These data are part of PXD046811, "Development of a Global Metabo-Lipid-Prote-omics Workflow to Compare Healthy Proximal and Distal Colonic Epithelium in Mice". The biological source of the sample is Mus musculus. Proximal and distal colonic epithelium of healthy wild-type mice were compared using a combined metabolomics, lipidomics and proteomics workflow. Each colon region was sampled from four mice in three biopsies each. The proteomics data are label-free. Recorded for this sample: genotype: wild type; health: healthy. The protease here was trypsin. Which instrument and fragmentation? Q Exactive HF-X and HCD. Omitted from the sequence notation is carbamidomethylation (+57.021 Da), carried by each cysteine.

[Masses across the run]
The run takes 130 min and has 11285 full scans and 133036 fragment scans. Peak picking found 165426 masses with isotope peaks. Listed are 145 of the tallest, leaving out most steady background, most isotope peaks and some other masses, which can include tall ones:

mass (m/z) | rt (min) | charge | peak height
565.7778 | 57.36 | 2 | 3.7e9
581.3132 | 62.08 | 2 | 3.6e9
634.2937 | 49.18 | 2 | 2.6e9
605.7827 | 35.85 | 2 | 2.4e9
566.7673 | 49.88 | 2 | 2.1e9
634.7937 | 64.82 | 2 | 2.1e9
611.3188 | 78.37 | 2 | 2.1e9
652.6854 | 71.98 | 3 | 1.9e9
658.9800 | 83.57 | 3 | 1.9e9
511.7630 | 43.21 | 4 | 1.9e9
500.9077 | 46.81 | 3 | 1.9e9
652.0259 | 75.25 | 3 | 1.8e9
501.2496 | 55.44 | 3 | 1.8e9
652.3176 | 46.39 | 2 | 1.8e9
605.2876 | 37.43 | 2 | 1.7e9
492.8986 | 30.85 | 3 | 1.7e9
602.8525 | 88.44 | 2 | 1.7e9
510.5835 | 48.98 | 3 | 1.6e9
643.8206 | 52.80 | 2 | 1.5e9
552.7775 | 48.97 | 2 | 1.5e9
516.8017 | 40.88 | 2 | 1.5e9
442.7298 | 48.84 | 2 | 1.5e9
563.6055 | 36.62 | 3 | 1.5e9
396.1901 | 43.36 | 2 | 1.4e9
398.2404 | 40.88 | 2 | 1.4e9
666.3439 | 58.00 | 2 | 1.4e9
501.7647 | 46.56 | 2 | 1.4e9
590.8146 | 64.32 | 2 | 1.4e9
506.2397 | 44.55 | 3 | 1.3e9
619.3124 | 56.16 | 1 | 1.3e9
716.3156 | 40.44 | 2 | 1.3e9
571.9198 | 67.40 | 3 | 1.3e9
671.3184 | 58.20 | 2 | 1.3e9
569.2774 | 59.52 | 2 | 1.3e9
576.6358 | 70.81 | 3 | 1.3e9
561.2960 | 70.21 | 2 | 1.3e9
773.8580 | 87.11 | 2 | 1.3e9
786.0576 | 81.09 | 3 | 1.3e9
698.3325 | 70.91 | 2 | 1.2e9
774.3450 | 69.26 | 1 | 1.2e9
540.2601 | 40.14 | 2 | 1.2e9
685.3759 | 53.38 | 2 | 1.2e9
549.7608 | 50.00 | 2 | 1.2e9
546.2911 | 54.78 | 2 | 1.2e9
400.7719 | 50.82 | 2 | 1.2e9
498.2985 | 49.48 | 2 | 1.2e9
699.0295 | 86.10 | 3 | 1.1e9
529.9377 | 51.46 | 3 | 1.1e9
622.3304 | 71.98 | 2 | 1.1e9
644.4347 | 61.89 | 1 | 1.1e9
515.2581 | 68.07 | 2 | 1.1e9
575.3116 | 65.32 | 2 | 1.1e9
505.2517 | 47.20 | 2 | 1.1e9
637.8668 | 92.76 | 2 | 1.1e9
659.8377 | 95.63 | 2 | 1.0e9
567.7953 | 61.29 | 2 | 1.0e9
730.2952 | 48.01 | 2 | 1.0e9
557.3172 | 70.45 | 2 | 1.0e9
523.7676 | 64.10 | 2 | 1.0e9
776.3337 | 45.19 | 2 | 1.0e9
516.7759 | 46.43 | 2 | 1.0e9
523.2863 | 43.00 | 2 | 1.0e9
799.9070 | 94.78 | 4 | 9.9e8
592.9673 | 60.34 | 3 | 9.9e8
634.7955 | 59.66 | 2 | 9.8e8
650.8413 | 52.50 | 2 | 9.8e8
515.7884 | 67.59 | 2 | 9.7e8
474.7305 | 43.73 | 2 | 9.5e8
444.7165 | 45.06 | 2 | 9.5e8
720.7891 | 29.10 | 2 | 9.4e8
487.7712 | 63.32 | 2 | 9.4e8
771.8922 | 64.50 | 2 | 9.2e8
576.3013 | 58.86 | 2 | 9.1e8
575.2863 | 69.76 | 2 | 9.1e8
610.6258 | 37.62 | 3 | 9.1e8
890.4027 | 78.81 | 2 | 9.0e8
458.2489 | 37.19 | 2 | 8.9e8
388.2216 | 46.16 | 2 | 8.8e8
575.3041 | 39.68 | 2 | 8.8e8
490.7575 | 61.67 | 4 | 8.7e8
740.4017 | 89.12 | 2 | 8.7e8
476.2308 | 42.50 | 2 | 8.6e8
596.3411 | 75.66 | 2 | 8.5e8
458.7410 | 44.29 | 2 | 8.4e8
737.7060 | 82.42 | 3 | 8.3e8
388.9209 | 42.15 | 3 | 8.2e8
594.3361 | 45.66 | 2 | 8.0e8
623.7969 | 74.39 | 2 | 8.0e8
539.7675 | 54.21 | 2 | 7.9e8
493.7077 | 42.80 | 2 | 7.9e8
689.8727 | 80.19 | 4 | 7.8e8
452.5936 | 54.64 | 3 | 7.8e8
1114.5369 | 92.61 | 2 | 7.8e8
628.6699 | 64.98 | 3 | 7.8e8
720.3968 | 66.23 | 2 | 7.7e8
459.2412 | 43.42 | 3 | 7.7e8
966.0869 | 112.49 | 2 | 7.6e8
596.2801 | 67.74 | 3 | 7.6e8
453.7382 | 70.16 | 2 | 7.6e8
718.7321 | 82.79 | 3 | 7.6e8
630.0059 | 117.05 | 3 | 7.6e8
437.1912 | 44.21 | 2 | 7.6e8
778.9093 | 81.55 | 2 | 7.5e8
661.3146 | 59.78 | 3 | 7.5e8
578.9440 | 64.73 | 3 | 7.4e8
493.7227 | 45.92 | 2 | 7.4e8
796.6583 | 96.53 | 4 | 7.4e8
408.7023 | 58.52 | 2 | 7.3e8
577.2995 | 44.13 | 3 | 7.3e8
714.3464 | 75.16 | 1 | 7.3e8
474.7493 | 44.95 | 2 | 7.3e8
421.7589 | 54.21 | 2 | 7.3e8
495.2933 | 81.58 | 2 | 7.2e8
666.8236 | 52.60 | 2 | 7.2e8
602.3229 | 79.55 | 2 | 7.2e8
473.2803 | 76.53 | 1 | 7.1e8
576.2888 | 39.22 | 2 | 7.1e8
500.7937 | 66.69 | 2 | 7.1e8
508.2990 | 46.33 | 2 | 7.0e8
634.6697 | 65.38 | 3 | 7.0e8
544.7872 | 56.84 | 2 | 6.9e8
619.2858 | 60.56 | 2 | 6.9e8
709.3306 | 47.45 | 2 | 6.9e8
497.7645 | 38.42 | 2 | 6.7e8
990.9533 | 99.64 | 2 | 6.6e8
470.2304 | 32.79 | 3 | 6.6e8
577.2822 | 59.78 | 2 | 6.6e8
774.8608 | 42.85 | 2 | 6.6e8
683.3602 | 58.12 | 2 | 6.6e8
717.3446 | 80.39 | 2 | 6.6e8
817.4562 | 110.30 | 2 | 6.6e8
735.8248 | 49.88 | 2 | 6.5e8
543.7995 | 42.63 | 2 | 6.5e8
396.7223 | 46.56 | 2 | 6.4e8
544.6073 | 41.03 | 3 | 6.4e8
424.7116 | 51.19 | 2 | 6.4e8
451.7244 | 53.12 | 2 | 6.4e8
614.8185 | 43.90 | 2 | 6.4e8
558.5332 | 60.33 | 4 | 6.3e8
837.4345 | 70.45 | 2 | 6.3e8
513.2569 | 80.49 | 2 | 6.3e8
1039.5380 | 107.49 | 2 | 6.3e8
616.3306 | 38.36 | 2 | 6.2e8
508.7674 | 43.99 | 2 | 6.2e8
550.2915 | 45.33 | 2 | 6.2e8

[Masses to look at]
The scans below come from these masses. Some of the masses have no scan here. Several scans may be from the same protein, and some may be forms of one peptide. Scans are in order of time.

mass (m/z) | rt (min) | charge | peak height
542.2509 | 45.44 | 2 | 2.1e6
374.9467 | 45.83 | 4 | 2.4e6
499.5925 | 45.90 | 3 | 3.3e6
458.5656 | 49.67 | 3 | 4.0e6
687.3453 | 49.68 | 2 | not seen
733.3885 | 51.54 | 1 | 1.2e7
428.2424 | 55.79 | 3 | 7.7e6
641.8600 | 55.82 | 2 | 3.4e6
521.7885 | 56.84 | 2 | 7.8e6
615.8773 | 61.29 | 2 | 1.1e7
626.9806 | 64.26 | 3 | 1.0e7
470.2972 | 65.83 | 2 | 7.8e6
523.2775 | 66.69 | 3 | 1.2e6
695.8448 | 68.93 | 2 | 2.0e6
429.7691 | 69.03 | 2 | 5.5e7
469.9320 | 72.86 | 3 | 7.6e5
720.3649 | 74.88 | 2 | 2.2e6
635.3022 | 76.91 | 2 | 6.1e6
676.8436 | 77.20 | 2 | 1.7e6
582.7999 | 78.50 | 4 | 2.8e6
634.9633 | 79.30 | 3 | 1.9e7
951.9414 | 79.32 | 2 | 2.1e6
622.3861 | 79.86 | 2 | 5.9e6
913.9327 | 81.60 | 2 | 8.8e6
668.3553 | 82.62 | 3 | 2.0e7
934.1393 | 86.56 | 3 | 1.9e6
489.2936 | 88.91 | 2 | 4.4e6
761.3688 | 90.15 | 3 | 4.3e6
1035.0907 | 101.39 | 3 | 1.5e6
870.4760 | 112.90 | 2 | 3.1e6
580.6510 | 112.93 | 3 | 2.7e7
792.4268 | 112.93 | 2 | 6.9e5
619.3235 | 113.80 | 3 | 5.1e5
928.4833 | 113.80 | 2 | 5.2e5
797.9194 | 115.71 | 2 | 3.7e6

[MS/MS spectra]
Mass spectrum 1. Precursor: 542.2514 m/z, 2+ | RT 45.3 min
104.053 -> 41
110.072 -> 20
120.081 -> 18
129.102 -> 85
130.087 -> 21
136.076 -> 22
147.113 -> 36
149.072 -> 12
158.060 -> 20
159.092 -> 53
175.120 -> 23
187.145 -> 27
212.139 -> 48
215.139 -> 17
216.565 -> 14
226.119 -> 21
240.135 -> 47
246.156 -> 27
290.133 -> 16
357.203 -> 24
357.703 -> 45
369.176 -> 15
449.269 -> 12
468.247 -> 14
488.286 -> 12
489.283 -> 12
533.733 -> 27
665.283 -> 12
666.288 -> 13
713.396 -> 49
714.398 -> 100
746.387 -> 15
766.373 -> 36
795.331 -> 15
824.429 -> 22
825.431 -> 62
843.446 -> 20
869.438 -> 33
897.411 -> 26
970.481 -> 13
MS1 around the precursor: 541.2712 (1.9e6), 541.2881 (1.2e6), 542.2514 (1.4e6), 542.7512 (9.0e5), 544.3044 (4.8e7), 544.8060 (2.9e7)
Assignment: WMDKNFDK
Estimated confidence: fairly confident, 90%
Matched peaks:
104.053	imm(M)
120.081	imm(F)
129.102	y1-H2O
130.087	y1-NH3
147.113	y1
159.092	imm(W)
290.133	a2
533.733	precursor-NH3(2+)
766.373	y6
897.411	y7

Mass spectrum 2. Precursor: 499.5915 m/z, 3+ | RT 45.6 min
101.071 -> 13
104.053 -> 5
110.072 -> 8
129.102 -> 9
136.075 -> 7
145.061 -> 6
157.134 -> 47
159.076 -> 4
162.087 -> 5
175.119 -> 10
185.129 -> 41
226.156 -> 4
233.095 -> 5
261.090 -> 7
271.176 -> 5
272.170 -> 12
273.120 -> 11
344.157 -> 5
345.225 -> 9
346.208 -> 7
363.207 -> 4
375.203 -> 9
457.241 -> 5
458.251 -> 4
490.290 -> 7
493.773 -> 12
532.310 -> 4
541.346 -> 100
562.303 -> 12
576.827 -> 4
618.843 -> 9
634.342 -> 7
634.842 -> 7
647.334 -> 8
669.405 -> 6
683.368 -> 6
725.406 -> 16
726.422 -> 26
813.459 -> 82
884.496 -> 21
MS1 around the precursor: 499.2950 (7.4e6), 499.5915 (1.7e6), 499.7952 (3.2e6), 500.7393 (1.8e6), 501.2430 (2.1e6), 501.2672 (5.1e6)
Assignment: MELHALSTGREPR
Estimated confidence: confident, 99%
Matched peaks:
104.053	imm(M)
110.072	imm(H)
175.119	y1
233.095	a2
261.090	b2
272.170	y2
375.203	y10(3+)
458.251	y8(2+)
493.773	y9(2+)
562.303	y10(2+)
618.843	y11(2+)
683.368	y12(2+)
Another precursor seems to contribute: LASGQPVGLR (2+), giving b2 185.129, y3 345.225, b5 457.241, y5 541.346, y6 669.405, y7 726.422, y8 813.459, y9 884.496

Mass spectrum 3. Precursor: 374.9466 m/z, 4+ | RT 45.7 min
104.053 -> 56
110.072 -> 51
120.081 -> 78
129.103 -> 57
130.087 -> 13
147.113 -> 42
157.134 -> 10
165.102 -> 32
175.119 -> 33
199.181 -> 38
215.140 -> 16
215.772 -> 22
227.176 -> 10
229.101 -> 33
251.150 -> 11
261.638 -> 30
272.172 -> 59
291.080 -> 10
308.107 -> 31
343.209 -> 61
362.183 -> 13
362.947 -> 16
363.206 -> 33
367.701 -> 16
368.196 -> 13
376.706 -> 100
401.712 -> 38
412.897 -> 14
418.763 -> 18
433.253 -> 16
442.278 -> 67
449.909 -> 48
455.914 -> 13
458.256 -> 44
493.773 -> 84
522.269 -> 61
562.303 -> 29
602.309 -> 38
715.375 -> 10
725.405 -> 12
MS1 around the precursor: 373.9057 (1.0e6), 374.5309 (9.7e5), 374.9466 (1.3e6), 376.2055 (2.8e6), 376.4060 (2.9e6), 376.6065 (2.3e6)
Same neutral mass as scan 2, in a different charge state and at about the same time. Shared peaks include scan 2's y1, y2, y8(2+), y9(2+) and y10(2+).
Assignment: MELHALSTGREPR
Estimated confidence: confident, 99%
Matched peaks:
104.053	imm(M)
110.072	imm(H)
175.119	y1
272.172	y2
401.712	y7(2+)
412.897	y11(3+)
455.914	y12(3+)
458.256	y8(2+)
493.773	y9(2+)
562.303	y10(2+)

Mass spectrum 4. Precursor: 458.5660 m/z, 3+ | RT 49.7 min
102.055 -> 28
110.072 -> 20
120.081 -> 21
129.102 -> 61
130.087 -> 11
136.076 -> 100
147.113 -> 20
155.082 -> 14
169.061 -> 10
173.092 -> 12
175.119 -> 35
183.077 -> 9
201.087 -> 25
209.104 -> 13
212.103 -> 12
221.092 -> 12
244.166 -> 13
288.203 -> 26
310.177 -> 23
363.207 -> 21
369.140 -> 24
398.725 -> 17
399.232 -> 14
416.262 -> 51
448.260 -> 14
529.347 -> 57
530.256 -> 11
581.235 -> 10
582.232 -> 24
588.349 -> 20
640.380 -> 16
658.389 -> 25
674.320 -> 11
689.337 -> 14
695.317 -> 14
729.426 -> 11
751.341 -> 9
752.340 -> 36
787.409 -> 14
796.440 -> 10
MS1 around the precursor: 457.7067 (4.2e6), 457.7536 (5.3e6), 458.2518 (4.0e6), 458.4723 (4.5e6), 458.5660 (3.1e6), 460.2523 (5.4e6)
Assignment: EADYVAHATQLR
Estimated confidence: confident, 99%
Matched peaks:
102.055	a1
110.072	imm(H)
136.076	imm(Y)
173.092	a2
175.119	y1
183.077	b2-H2O
201.087	b2
209.104	internal-AH
288.203	y2
363.207	y6(2+)
398.725	y7(2+)
399.232	y3-NH3
416.262	y3
448.260	y8(2+)
588.349	y5
796.440	y7

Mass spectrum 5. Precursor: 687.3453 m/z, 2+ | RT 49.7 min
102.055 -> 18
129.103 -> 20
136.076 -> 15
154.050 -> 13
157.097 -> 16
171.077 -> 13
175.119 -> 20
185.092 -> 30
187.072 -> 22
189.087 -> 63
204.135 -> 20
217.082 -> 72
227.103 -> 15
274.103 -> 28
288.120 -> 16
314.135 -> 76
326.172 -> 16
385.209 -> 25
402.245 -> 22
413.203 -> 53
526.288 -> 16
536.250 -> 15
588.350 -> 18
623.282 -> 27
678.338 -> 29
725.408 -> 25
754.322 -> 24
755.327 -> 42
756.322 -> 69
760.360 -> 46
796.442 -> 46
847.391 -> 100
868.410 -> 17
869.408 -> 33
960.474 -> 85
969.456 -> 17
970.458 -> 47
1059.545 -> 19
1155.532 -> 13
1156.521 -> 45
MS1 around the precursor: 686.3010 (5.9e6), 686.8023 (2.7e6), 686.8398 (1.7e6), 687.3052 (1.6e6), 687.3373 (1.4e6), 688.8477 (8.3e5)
Assignment: SPEVLSGGEDGAVR at M+1
Estimated confidence: fairly confident, 90%
Matched peaks:
102.055	imm(E)
157.097	a2
175.119	y1
185.092	b2
314.135	b3
326.172	internal-PEV
385.209	a4
402.245	y4
413.203	b4
526.288	b5
760.360	y8
847.391	y9
960.474	y10
1059.545	y11
Another precursor seems to contribute: SEGETIMSSNMGK (2+), giving y2 204.135, b2 217.082, b3 274.103, y5 536.250, y6 623.282, y7 754.322

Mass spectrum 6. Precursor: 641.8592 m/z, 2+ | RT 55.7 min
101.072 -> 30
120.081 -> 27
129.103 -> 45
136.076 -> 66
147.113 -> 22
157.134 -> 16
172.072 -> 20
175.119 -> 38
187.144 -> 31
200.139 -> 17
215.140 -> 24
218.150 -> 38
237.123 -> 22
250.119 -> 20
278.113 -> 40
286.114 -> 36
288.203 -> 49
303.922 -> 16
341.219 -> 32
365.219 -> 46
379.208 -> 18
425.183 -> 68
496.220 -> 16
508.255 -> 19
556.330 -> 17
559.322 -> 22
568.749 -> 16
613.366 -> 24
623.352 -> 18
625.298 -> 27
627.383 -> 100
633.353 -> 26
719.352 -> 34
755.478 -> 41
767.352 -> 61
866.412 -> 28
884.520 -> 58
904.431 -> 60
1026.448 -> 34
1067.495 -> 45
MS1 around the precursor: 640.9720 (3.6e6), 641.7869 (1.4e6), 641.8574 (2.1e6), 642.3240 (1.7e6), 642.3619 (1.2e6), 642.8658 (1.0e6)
Assignment: GNNLEKPLELR
Estimated confidence: confident, 99%
Matched peaks:
172.072	b2
175.119	y1
286.114	b3
288.203	y2
556.330	y9(2+)
627.383	y5
633.353	precursor-NH3(2+)
755.478	y6
884.520	y7
Another precursor seems to contribute: AGQCVCVEGFR (2+), giving y3 379.208, y4 508.255, y6 767.352, y8 1026.448

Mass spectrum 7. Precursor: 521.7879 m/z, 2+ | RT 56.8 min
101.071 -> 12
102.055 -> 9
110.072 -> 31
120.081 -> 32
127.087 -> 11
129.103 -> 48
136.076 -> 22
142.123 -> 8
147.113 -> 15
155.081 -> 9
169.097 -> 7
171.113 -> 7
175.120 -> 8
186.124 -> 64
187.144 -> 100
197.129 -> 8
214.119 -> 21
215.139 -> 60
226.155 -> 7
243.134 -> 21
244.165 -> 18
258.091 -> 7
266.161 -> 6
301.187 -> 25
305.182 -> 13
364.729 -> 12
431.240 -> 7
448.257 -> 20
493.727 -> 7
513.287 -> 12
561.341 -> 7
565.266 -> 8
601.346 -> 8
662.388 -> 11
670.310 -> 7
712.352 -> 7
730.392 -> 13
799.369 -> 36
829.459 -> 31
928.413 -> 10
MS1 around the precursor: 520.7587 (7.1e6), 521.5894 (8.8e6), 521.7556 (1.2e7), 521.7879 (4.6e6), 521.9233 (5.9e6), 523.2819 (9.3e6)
Assignment: NVVEGIHFK
Estimated confidence: confident, 99%
Matched peaks:
102.055	imm(E)
110.072	imm(H)
120.081	imm(F)
129.103	y1-H2O
147.113	y1
186.124	a2
214.119	b2
431.240	y3
601.346	y5
730.392	y6
829.459	y7

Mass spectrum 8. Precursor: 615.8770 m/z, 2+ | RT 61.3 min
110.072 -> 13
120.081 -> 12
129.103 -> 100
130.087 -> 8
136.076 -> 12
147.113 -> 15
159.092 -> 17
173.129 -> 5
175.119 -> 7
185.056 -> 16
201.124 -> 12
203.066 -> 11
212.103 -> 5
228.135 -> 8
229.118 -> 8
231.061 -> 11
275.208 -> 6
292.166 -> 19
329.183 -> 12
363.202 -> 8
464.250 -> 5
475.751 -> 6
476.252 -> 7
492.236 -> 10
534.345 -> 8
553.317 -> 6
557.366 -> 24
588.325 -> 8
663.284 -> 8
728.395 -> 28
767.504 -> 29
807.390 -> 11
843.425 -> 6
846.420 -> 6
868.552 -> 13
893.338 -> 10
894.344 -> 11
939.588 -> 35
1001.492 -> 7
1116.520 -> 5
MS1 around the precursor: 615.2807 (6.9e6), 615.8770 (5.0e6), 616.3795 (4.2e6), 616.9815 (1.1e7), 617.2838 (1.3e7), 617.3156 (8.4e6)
Assignment: YKATPIPITVK
Estimated confidence: confident, 99%
Matched peaks:
129.103	y1-H2O
130.087	y1-NH3
136.076	imm(Y)
147.113	y1
292.166	b2
329.183	b6-NH3(2+)
363.202	b3
464.250	b4
534.345	y10(2+)
557.366	y5
767.504	y7
868.552	y8
939.588	y9

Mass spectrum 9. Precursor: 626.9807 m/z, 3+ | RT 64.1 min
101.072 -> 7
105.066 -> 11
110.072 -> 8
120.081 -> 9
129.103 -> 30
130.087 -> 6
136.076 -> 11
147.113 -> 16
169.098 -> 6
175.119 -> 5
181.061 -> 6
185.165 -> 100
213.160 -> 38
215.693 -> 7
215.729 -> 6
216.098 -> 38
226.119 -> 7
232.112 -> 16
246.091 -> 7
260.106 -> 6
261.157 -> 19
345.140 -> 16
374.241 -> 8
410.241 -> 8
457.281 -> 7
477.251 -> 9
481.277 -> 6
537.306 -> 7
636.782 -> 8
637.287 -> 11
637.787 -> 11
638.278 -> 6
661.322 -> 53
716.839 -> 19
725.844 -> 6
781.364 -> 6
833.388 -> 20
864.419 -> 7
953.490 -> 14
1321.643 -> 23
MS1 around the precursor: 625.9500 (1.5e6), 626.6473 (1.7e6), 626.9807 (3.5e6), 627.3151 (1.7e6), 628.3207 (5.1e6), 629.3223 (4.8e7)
Assignment: IVSQEPANSHMFYLNK at M+1
Estimated confidence: fairly confident, 90%
Matched peaks:
101.072	imm(Q)
110.072	imm(H)
120.081	imm(F)
129.103	y1-H2O
130.087	y1-NH3
136.076	imm(Y)
147.113	y1
169.098	internal-PA
185.165	a2
213.160	b2
216.098	internal-SQ
261.157	y2
345.140	internal-SQE
374.241	y3
410.241	b4-H2O
537.306	y4
661.322	y11(2+)
716.839	y12-H2O(2+)
725.844	y12(2+)
781.364	y13-NH3(2+)
833.388	y14(2+)
1321.643	y11

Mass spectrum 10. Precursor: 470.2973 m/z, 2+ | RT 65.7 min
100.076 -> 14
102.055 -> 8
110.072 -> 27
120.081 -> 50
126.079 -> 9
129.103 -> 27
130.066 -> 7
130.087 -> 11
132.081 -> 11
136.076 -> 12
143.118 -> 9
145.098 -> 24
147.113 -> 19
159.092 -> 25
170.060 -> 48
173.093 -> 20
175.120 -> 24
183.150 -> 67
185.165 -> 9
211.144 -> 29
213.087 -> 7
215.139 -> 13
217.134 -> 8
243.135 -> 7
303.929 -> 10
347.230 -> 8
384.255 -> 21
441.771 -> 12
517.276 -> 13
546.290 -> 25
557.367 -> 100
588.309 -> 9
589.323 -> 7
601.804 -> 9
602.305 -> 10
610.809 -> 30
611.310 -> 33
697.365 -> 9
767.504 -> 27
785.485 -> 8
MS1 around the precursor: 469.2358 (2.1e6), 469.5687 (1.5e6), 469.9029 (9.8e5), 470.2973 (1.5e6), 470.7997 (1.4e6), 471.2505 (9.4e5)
Relative to scan 8, this peptide measures about 291.16 Da lighter. Shared peaks include scan 8's y1, y5 and y7. Shifted by that mass: scan 8's b4 to 173.093 (b2 here).
Assignment: ATPIPITVK
Estimated confidence: confident, 98%
Matched peaks:
129.103	y1-H2O
130.087	y1-NH3
145.098	a2
147.113	y1
173.093	b2
347.230	y3
384.255	y7(2+)
557.367	y5
767.504	y7

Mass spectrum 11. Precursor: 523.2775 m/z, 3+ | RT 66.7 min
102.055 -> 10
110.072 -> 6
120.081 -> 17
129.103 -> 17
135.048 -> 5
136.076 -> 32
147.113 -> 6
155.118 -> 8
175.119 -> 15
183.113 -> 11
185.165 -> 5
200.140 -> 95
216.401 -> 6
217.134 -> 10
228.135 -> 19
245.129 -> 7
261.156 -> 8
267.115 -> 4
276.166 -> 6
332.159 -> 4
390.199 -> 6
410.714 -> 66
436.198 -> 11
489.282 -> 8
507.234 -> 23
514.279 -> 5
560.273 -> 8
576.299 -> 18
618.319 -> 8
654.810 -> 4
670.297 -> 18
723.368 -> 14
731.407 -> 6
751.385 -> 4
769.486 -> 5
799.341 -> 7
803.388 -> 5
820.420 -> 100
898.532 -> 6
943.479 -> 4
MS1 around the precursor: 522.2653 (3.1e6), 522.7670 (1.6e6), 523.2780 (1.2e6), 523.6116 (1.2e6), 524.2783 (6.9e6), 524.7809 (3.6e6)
Assignment: KLIELTAEYACTR
Estimated confidence: confident, 99%
Matched peaks:
102.055	imm(E)
136.076	imm(Y)
175.119	y1
276.166	y2
436.198	y3
507.234	y4
670.297	y5
769.486	b7
799.341	y6
898.532	b8

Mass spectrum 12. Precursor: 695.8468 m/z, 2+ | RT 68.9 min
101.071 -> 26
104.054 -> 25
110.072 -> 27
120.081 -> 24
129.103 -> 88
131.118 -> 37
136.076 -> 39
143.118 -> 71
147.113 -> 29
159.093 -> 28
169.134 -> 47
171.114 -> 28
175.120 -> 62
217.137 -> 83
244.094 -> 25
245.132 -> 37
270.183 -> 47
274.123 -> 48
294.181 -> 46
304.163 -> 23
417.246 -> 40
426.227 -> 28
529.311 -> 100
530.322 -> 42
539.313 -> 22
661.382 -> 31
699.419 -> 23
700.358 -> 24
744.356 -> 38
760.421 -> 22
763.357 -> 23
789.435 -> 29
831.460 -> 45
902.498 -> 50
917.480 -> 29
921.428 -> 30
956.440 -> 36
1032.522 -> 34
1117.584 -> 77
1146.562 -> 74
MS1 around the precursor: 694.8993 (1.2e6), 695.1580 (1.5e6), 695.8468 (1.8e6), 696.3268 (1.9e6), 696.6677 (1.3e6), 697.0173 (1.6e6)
Assignment: IMNDQQMLLER
Estimated confidence: confident, 99%
Matched peaks:
101.071	imm(Q)
104.054	imm(M)
175.120	y1
217.137	a2
245.132	b2
304.163	y2
417.246	y3
530.322	y4
661.382	y5
789.435	y6
917.480	y7
956.440	b8-H2O
1032.522	y8
1146.562	y9

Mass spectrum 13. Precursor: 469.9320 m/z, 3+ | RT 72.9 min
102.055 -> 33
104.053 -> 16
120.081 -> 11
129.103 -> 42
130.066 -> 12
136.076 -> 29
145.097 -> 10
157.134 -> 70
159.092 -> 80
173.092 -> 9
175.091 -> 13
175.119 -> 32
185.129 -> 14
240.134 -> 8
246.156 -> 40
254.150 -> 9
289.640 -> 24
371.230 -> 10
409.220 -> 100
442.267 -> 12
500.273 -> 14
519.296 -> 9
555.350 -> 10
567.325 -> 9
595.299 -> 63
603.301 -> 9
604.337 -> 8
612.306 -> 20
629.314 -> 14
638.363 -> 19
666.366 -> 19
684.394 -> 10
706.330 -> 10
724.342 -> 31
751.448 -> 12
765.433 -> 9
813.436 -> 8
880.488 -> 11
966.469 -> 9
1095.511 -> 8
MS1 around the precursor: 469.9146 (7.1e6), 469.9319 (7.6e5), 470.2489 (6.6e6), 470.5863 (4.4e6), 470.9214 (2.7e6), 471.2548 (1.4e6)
Assignment: LSLDVEIATYRK
Estimated confidence: fairly confident, 90%
Matched peaks:
102.055	imm(E)
129.103	y1-H2O
136.076	imm(Y)
567.325	y4
604.337	y10(2+)
638.363	y5
751.448	y6
880.488	y7
Another precursor seems to contribute: AIKELEEWYAR (3+), giving y1 175.119, b2 185.129, y2 246.156, y3 409.220, b4 442.267, b5 555.350, y4 595.299, b6 684.394, y5 724.342, b7 813.436, y7 966.469, y8 1095.511

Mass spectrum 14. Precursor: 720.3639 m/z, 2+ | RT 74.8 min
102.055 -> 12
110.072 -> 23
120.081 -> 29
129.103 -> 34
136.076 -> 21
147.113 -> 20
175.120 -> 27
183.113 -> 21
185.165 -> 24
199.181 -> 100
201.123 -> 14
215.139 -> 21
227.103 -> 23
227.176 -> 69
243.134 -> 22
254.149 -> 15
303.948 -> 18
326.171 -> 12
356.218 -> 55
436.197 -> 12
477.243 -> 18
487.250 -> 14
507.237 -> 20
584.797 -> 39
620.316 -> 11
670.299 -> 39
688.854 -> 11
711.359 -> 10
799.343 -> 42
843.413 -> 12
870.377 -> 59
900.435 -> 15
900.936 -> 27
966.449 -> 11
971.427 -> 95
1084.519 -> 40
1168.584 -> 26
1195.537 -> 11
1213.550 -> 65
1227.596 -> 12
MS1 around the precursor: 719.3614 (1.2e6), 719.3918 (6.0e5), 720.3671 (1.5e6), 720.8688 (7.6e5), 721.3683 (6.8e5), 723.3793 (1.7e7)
Against scan 11, this peptide measures about 128.10 Da lighter. Shared peaks include scan 11's y1, y3, y4, y5 and y6.
Assignment: LIELTAEYACTR
Estimated confidence: confident, 99%
Matched peaks:
102.055	imm(E)
136.076	imm(Y)
175.120	y1
199.181	a2
215.139	internal-LT
227.176	b2
243.134	internal-IE
356.218	b3
436.197	y3
507.237	y4
670.299	y5
711.359	precursor-H2O(2+)
799.343	y6
870.377	y7
971.427	y8
1084.519	y9
1195.537	y10-H2O
1213.550	y10

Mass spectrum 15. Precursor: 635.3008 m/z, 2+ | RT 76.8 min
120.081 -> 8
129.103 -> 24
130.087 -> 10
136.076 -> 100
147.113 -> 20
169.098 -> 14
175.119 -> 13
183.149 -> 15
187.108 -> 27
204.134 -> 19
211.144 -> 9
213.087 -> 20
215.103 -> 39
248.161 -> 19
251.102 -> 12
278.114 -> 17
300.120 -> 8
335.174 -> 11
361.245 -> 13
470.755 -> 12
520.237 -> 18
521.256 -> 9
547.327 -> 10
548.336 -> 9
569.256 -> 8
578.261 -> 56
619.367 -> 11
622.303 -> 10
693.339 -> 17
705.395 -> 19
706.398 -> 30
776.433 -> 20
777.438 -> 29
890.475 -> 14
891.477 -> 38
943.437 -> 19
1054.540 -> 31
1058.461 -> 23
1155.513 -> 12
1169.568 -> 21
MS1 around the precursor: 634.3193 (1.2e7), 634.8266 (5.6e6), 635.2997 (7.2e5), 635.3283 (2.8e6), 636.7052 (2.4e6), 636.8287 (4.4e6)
Assignment: LPDSYATWMGK at M+1
Estimated confidence: fairly confident, 90%
Matched peaks:
129.103	y1-H2O
130.087	y1-NH3
136.076	imm(Y)
147.113	y1
183.149	a2
187.108	y2-NH3
204.134	y2
211.144	b2
213.087	internal-PD
251.102	internal-SY
300.120	internal-PDS
335.174	y3
521.256	y4
569.256	y10-H2O(2+)
578.261	y10(2+)
622.303	y5
693.339	y6
943.437	y8
1058.461	y9
1155.513	y10

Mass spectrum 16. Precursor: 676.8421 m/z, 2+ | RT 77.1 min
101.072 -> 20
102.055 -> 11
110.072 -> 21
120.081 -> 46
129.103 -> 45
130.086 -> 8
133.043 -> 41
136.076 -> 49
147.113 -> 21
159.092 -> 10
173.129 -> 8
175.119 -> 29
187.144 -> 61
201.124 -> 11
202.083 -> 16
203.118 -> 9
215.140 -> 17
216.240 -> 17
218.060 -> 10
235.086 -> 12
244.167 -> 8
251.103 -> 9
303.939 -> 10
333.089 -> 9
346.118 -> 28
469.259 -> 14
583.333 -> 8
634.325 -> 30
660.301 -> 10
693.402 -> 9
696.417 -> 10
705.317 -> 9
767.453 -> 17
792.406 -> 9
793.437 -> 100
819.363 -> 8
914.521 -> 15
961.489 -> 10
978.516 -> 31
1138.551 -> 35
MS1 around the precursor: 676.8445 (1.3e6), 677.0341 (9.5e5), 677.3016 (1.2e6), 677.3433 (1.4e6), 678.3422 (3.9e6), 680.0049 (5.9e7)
Assignment: TLCGQPQVFFR
Estimated confidence: confident, 99%
Matched peaks:
101.072	imm(Q)
120.081	imm(F)
133.043	imm(C(cam))
175.119	y1
187.144	a2
215.140	b2
218.060	internal-CG
346.118	internal-CGQ
469.259	y3
793.437	y6
961.489	y8-NH3
978.516	y8
1138.551	y9

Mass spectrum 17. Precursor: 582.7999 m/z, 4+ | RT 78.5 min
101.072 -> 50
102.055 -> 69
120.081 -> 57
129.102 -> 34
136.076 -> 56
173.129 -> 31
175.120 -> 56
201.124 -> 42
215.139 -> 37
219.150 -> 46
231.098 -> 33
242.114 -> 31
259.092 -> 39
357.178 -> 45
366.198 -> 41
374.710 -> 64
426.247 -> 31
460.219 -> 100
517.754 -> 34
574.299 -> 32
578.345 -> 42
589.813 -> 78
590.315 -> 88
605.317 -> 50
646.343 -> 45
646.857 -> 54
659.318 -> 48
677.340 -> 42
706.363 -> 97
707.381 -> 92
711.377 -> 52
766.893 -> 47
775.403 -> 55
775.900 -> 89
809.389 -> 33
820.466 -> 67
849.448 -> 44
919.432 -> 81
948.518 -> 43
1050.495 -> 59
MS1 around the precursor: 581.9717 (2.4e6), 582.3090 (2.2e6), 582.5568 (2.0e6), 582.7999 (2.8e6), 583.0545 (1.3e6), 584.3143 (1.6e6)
Assignment: unassigned

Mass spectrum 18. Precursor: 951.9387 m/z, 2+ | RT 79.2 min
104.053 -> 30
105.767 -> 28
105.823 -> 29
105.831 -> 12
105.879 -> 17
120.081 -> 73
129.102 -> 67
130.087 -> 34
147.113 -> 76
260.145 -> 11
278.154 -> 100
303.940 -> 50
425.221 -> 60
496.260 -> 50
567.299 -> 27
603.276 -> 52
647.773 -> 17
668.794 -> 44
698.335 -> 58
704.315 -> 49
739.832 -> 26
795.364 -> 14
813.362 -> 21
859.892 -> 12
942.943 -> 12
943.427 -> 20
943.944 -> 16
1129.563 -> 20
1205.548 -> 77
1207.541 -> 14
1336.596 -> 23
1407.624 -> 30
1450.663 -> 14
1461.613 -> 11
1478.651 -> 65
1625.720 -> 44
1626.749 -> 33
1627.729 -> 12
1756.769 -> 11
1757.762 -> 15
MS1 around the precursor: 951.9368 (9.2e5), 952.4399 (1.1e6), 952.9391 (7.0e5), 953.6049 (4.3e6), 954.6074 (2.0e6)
Assignment: LAEQAERYEDMAAFMK
Estimated confidence: confident, 99%
Matched peaks:
104.053	imm(M)
120.081	imm(F)
129.102	y1-H2O
130.087	y1-NH3
147.113	y1
260.145	y2-H2O
278.154	y2
425.221	y3
496.260	y4
567.299	y5
603.276	b10(2+)
668.794	b11(2+)
698.335	y6
704.315	b12(2+)
739.832	b13(2+)
795.364	y13(2+)
813.362	y7
859.892	y14(2+)
942.943	precursor-H2O(2+)
943.427	precursor-NH3(2+)
1205.548	b10
1336.596	b11
1407.624	b12
1450.663	a13
1461.613	b13-NH3
1478.651	b13
1625.720	b14
1756.769	b15
1757.762	b15+i

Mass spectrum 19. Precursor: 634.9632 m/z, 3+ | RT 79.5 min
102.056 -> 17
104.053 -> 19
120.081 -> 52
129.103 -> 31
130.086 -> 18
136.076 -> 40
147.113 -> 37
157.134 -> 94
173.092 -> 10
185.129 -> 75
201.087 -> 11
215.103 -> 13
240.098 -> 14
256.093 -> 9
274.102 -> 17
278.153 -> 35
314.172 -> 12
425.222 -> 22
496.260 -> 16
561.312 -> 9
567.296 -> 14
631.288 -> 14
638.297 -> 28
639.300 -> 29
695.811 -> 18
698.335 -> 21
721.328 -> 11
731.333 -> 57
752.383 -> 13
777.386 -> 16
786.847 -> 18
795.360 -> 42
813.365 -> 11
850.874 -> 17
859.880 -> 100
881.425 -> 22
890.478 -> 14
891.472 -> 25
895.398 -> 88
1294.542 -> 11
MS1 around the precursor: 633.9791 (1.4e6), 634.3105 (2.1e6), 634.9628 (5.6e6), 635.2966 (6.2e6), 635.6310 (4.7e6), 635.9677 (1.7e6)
Same neutral mass as scan 18, at another charge and at about the same time. The peaks in common include that scan's y2, y3, y4, y5, y6, y7, y13(2+) and y14(2+).
Assignment: LAEQAERYEDMAAFMK
Estimated confidence: confident, 99%
Matched peaks:
102.056	imm(E)
104.053	imm(M)
120.081	imm(F)
129.103	y1-H2O
130.086	y1-NH3
136.076	imm(Y)
147.113	y1
157.134	a2
173.092	internal-AE-CO
185.129	b2
201.087	internal-AE
278.153	y2
314.172	b3
425.222	y3
496.260	y4
567.296	y5
631.288	y10(2+)
695.811	y11(2+)
698.335	y6
731.333	y12(2+)
786.847	y13-NH3(2+)
795.360	y13(2+)
813.365	y7
850.874	y14-H2O(2+)
859.880	y14(2+)
895.398	y15(2+)

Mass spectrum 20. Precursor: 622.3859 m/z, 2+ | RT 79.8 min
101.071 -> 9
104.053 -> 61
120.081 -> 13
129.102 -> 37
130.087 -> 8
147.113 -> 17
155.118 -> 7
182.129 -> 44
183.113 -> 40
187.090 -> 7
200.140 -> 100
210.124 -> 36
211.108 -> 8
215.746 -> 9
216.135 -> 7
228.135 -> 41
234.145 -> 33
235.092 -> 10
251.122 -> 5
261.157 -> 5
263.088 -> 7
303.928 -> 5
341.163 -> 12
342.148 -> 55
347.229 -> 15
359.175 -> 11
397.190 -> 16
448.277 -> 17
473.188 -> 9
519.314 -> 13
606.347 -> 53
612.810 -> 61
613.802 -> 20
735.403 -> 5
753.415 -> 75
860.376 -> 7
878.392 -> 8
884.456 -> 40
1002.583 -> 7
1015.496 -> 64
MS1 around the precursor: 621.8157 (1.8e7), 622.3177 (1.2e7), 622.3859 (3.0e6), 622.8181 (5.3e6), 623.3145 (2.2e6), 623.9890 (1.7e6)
Assignment: KLDLSIIVTNK
Estimated confidence: fairly confident, 90%
Matched peaks:
129.102	y1-H2O
130.087	y1-NH3
147.113	y1
261.157	y2
1002.583	y9
Another precursor seems to contribute: QVMMFSATLSK (2+), giving b2 228.135, y2 234.145, y3 347.229, b3 359.175, y4 448.277, y5 519.314, y6 606.347, y7 753.415, y8 884.456, y9 1015.496

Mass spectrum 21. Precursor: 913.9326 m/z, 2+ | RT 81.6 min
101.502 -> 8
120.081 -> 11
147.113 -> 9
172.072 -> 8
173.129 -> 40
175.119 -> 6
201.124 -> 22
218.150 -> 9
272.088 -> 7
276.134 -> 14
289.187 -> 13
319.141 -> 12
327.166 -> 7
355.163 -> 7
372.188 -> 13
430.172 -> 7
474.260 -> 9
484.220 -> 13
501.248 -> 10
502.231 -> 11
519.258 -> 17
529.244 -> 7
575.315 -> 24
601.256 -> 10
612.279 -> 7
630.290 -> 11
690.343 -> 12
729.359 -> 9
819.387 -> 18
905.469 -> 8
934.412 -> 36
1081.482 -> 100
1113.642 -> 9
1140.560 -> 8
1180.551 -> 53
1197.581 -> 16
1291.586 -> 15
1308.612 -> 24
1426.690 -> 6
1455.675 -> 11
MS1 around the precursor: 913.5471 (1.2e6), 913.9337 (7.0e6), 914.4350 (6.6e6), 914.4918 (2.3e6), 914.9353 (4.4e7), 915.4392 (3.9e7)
Assignment: SIGNFQVFDEDTGQAAK
Estimated confidence: confident, 99%
Matched peaks:
120.081	imm(F)
147.113	y1
172.072	internal-GN
173.129	a2
201.124	b2
218.150	y2
276.134	internal-FQ
289.187	y3
319.141	internal-GNF
355.163	b4-NH3
372.188	b4
501.248	b5-H2O
502.231	b5-NH3
519.258	b5
575.315	y6
630.290	b6-NH3
690.343	y7
729.359	b7-NH3
819.387	y8
934.412	y9
1081.482	y10
1180.551	y11
1291.586	y12-NH3
1308.612	y12
1455.675	y13

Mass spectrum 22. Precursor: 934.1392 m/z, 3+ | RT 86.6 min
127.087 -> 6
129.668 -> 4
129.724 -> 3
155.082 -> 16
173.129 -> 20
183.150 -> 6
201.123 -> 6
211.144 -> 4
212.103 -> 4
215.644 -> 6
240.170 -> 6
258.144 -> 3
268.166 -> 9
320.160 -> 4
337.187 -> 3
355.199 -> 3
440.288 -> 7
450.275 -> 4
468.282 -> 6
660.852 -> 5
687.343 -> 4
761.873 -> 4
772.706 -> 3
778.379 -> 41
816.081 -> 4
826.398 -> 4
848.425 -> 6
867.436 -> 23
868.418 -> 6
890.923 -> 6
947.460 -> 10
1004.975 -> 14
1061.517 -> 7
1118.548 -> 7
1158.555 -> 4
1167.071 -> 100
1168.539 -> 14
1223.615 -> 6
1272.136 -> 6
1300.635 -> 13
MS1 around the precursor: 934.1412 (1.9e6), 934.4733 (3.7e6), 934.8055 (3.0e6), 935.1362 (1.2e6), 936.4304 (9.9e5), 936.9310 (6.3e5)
Assignment: SIGPLPNLDLEESDRPNSTITTSSTR
Estimated confidence: confident, 99%
Matched peaks:
127.087	internal-GP-CO
155.082	internal-GP
173.129	a2
183.150	internal-PL-CO
201.123	b2
211.144	internal-PL
212.103	internal-PN
258.144	b3
268.166	internal-IGP
337.187	b4-H2O
355.199	b4
440.288	a5
450.275	b5-H2O
468.282	b5
660.852	y12(2+)
761.873	y14(2+)
826.398	y15(2+)
848.425	y23(3+)
867.436	b16(2+)
890.923	y16(2+)
947.460	y17(2+)
1004.975	y18(2+)
1061.517	y19(2+)
1118.548	y20(2+)
1158.555	y21-NH3(2+)
1167.071	y21(2+)
1223.615	y22(2+)
1272.136	y23(2+)
1300.635	y24(2+)

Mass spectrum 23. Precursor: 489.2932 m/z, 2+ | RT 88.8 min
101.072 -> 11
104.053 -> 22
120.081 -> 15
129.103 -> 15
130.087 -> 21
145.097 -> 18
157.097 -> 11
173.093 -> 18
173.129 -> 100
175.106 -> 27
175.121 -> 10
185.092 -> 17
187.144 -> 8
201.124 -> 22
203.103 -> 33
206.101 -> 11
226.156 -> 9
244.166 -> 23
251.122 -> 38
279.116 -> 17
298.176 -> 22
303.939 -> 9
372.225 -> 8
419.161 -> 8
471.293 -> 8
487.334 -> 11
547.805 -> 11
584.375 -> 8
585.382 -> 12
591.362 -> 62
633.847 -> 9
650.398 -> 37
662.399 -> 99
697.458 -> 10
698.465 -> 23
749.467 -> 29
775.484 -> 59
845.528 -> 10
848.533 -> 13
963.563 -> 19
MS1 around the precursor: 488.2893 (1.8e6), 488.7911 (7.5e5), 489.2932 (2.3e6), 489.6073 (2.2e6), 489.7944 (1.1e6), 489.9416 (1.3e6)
Assignment: TTIAGLVFR
Estimated confidence: confident, 99%
Matched peaks:
120.081	imm(F)
175.106	a2
175.121	y1
185.092	b2-H2O
203.103	b2
298.176	b3-H2O
591.362	y5
662.399	y6
775.484	y7

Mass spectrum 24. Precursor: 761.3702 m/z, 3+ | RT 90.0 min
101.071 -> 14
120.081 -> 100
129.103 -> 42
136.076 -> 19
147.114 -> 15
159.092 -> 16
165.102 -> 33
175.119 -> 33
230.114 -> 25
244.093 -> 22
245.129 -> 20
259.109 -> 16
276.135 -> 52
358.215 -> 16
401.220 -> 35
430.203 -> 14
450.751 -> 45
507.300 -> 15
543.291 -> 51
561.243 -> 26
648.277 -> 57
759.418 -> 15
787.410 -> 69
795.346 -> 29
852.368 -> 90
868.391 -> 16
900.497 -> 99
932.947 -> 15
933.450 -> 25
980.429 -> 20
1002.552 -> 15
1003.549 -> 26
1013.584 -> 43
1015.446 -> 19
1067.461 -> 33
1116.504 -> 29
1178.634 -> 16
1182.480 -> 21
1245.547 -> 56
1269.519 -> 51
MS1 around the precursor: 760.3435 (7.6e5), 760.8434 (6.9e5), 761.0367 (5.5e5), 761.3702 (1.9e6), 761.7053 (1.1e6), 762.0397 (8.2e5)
Assignment: GRSEIPFLISDSQGFSCPER
Estimated confidence: confident, 99%
Matched peaks:
101.071	imm(Q)
120.081	imm(F)
175.119	y1
245.129	internal-PF
358.215	internal-IPF
401.220	y3
430.203	b4
450.751	b8(2+)
543.291	b5
561.243	y4
648.277	y5
759.418	a7
787.410	b7
795.346	y6
852.368	y7
900.497	b8
980.429	y8
1013.584	b9
1067.461	y9
1182.480	y10
1269.519	y11

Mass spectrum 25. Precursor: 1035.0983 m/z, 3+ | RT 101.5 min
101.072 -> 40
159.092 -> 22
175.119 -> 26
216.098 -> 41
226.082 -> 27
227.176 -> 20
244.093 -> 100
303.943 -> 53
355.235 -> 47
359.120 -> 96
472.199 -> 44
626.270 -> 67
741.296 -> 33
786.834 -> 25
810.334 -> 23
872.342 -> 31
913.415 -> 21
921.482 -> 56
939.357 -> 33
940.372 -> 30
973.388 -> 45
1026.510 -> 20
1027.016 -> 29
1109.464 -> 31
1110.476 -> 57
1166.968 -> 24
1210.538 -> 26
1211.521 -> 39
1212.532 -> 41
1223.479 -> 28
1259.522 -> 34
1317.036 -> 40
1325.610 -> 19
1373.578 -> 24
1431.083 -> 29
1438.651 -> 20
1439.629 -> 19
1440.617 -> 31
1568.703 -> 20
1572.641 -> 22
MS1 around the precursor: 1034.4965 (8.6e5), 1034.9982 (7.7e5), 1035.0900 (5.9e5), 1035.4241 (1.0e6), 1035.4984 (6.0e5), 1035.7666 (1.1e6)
Assignment: NEDLWNSMMHICPTDGTQTMDGFCSR
Estimated confidence: fairly confident, 90%
Matched peaks:
101.072	imm(Q)
159.092	imm(W)
175.119	y1
216.098	a2
226.082	b2-H2O
244.093	b2
359.120	b3
472.199	b4
626.270	y5
741.296	y6
786.834	y14(2+)
872.342	y7
973.388	y8
1223.479	y21(2+)
1259.522	y11
1572.641	y14

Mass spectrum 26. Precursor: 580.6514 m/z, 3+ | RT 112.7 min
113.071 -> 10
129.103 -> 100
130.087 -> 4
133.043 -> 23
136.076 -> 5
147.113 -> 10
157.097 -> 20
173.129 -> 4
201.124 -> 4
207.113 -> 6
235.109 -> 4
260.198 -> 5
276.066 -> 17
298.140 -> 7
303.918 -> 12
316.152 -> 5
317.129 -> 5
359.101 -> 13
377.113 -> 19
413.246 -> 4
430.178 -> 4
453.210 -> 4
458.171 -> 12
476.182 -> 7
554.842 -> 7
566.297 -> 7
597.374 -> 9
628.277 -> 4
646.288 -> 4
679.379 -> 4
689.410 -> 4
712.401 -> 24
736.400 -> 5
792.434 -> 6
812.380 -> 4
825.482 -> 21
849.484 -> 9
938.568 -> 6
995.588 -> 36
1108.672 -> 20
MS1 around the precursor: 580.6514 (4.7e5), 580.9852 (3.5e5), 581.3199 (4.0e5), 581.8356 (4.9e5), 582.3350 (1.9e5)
Assignment: GVCDTVLGLLDSHLIK
Estimated confidence: confident, 99%
Matched peaks:
129.103	a2
130.087	y1-NH3
133.043	imm(C(cam))
147.113	y1
157.097	b2
173.129	internal-TV-CO
201.124	internal-TV
260.198	y2
276.066	internal-CD
298.140	internal-DTV-H2O
316.152	internal-DTV
317.129	b3
359.101	internal-CDT-H2O
377.113	internal-CDT
413.246	y7(2+)
453.210	internal-LDSH
476.182	internal-VCDT
554.842	y10(2+)
597.374	y5
712.401	y6
792.434	y14(2+)
825.482	y7
938.568	y8
995.588	y9
1108.672	y10

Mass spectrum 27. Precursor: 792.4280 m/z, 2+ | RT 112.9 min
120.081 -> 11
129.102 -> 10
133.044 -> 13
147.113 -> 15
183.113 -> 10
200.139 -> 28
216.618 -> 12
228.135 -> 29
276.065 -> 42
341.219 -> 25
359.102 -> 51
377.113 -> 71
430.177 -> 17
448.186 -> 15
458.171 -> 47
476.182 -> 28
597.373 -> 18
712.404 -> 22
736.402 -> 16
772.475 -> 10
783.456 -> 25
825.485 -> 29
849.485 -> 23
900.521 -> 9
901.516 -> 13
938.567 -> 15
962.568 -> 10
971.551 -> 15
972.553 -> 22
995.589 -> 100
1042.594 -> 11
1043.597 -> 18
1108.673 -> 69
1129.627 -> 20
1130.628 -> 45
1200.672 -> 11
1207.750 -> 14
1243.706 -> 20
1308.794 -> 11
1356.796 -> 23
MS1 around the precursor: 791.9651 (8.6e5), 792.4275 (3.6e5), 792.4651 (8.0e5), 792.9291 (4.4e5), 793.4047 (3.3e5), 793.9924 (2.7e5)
Relative to scan 26, the neutral mass is about 156.09 Da lighter. The two peak together, so the shorter may have broken off the longer in the ion source. The peaks in common include that scan's y1, y5, y6, y7, y8, y9 and y10.
Assignment: CDTVLGLLDSHLIK
Estimated confidence: confident, 99%
Matched peaks:
129.102	y1-H2O
133.044	a1
147.113	y1
276.065	b2
359.102	b3-H2O
377.113	b3
448.186	a4
458.171	b4-H2O
476.182	b4
597.373	y5
712.404	y6
825.485	y7
938.567	y8
995.589	y9
1108.673	y10
1207.750	y11
1308.794	y12

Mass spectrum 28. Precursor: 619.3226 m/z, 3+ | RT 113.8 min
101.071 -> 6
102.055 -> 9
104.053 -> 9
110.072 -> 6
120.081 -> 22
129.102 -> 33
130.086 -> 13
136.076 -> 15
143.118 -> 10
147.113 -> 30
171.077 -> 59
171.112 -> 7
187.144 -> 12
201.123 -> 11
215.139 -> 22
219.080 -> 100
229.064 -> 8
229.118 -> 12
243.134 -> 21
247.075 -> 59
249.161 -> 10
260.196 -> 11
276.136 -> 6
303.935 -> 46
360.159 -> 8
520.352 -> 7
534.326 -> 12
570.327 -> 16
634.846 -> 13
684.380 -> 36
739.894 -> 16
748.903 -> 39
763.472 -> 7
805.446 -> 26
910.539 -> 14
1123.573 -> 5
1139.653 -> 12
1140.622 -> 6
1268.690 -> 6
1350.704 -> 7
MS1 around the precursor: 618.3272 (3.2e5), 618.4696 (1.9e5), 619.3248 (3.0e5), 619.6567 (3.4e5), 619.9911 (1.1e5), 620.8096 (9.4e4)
Assignment: DMIEVETQFKDFLLK
Estimated confidence: confident, 99%
Matched peaks:
101.071	imm(Q)
102.055	imm(E)
104.053	imm(M)
120.081	imm(F)
129.102	y1-H2O
130.086	y1-NH3
147.113	y1
187.144	y3(2+)
201.123	internal-EV-CO
215.139	internal-IE-CO
219.080	a2
229.064	b2-H2O
229.118	internal-EV
243.134	internal-IE
247.075	b2
260.196	y2
276.136	internal-QF
360.159	b3
520.352	y4
570.327	y9(2+)
634.846	y10(2+)
684.380	y11(2+)
739.894	y12-H2O(2+)
748.903	y12(2+)
763.472	y6
805.446	y13(2+)
910.539	y7
1139.653	y9
1268.690	y10

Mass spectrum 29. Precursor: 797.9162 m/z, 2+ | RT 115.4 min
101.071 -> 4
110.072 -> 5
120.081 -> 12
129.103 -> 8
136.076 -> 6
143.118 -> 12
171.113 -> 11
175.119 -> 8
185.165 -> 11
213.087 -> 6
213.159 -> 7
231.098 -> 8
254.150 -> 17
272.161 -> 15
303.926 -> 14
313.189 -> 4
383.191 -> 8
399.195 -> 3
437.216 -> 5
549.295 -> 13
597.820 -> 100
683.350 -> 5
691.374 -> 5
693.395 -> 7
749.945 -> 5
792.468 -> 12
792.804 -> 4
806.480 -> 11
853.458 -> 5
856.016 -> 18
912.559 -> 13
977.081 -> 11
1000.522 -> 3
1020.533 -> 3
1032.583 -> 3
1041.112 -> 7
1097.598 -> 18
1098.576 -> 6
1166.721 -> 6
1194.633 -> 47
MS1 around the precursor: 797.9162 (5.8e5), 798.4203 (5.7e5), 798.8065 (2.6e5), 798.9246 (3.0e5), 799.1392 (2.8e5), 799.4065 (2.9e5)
Assignment: GITEPPFGIFVFDR
Estimated confidence: confident, 99%
Matched peaks:
120.081	imm(F)
143.118	a2
171.113	b2
175.119	y1
213.087	internal-TE-H2O
231.098	internal-TE
254.150	b3-H2O
272.161	b3
383.191	b4-H2O
437.216	y3
549.295	y9(2+)
597.820	y10(2+)
683.350	y5
853.458	y7
1000.522	y8
1194.633	y10

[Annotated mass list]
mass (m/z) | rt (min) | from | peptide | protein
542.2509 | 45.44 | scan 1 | WMDKNFDK | Erap1
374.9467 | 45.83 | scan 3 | MELHALSTGREPR | Psmb10
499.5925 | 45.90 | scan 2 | MELHALSTGREPR | Psmb10
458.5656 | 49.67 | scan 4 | EADYVAHATQLR | Hebp1
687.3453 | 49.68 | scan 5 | SPEVLSGGEDGAVR at M+1 | -
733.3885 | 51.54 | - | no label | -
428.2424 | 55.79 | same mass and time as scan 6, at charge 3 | GNNLEKPLELR | Dsg2
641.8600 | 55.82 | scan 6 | GNNLEKPLELR | Dsg2
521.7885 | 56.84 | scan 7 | NVVEGIHFK | Dsg2
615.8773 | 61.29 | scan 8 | YKATPIPITVK | Dsg2
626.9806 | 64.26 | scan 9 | IVSQEPANSHMFYLNK at M+1 | Dsg2
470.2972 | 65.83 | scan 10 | ATPIPITVK | Dsg2
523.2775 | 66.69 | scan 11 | KLIELTAEYACTR | Acad9
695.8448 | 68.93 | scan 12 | IMNDQQMLLER | Naalad2
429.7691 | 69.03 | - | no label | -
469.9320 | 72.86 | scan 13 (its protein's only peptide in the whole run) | LSLDVEIATYRK | Krt2 (or a close relative), a contaminant (rests on one peptide)
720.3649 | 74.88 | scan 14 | LIELTAEYACTR | Acad9
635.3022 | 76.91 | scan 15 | LPDSYATWMGK at M+1 | Pepd
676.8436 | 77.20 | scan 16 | TLCGQPQVFFR | Smug1
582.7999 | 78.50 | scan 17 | no label | -
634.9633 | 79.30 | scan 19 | LAEQAERYEDMAAFMK | Sfn
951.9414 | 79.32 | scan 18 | LAEQAERYEDMAAFMK | Sfn
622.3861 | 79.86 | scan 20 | KLDLSIIVTNK | Dsg2
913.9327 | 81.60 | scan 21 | SIGNFQVFDEDTGQAAK | Dsg2
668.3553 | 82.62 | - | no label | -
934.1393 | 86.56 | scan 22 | SIGPLPNLDLEESDRPNSTITTSSTR | Dsg2
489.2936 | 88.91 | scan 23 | TTIAGLVFR | Psmb10
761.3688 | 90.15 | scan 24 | GRSEIPFLISDSQGFSCPER | Dsg2
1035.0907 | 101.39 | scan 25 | NEDLWNSMMHICPTDGTQTMDGFCSR | Erap1
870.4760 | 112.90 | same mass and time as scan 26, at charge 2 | GVCDTVLGLLDSHLIK | Sfn
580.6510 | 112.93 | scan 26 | GVCDTVLGLLDSHLIK | Sfn
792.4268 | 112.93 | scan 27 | CDTVLGLLDSHLIK | Sfn
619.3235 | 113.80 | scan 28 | DMIEVETQFKDFLLK | Erap1
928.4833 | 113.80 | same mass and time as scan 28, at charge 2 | DMIEVETQFKDFLLK | Erap1
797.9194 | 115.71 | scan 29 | GITEPPFGIFVFDR | Dsg2

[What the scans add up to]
- Scans 1, 25 and 28: 3 peptides of Endoplasmic reticulum aminopeptidase 1 (Erap1, Q9EQH2). These scans cover residues 464-489, 680-694 and 910-917 of its 930 residues.
- Scans 2, 3 and 23: 2 peptides of Proteasome subunit beta type-10 (Psmb10, O35955). These scans cover residues 40-48 and 102-114 of its 273 residues.
- Scans 6, 7, 8, 9, 10, 20, 21, 22, 24 and 29: 10 peptides of Desmoglein-2 (Dsg2, O55111). These scans cover residues 98-111, 141-151, 205-220, 352-362, 373-383, 386-394, 414-430, 569-588 and 1085-1110 of its 1122 residues.
- Scans 11 and 14: 2 peptides of Complex I assembly factor ACAD9, mitochondrial (Acad9, Q8JZN5). These scans cover residues 321-333 of its 625 residues.
- Scans 18, 19, 26 and 27: 3 peptides of 14-3-3 protein sigma (Sfn, O70456). These scans cover residues 12-27 and 94-109 of its 248 residues.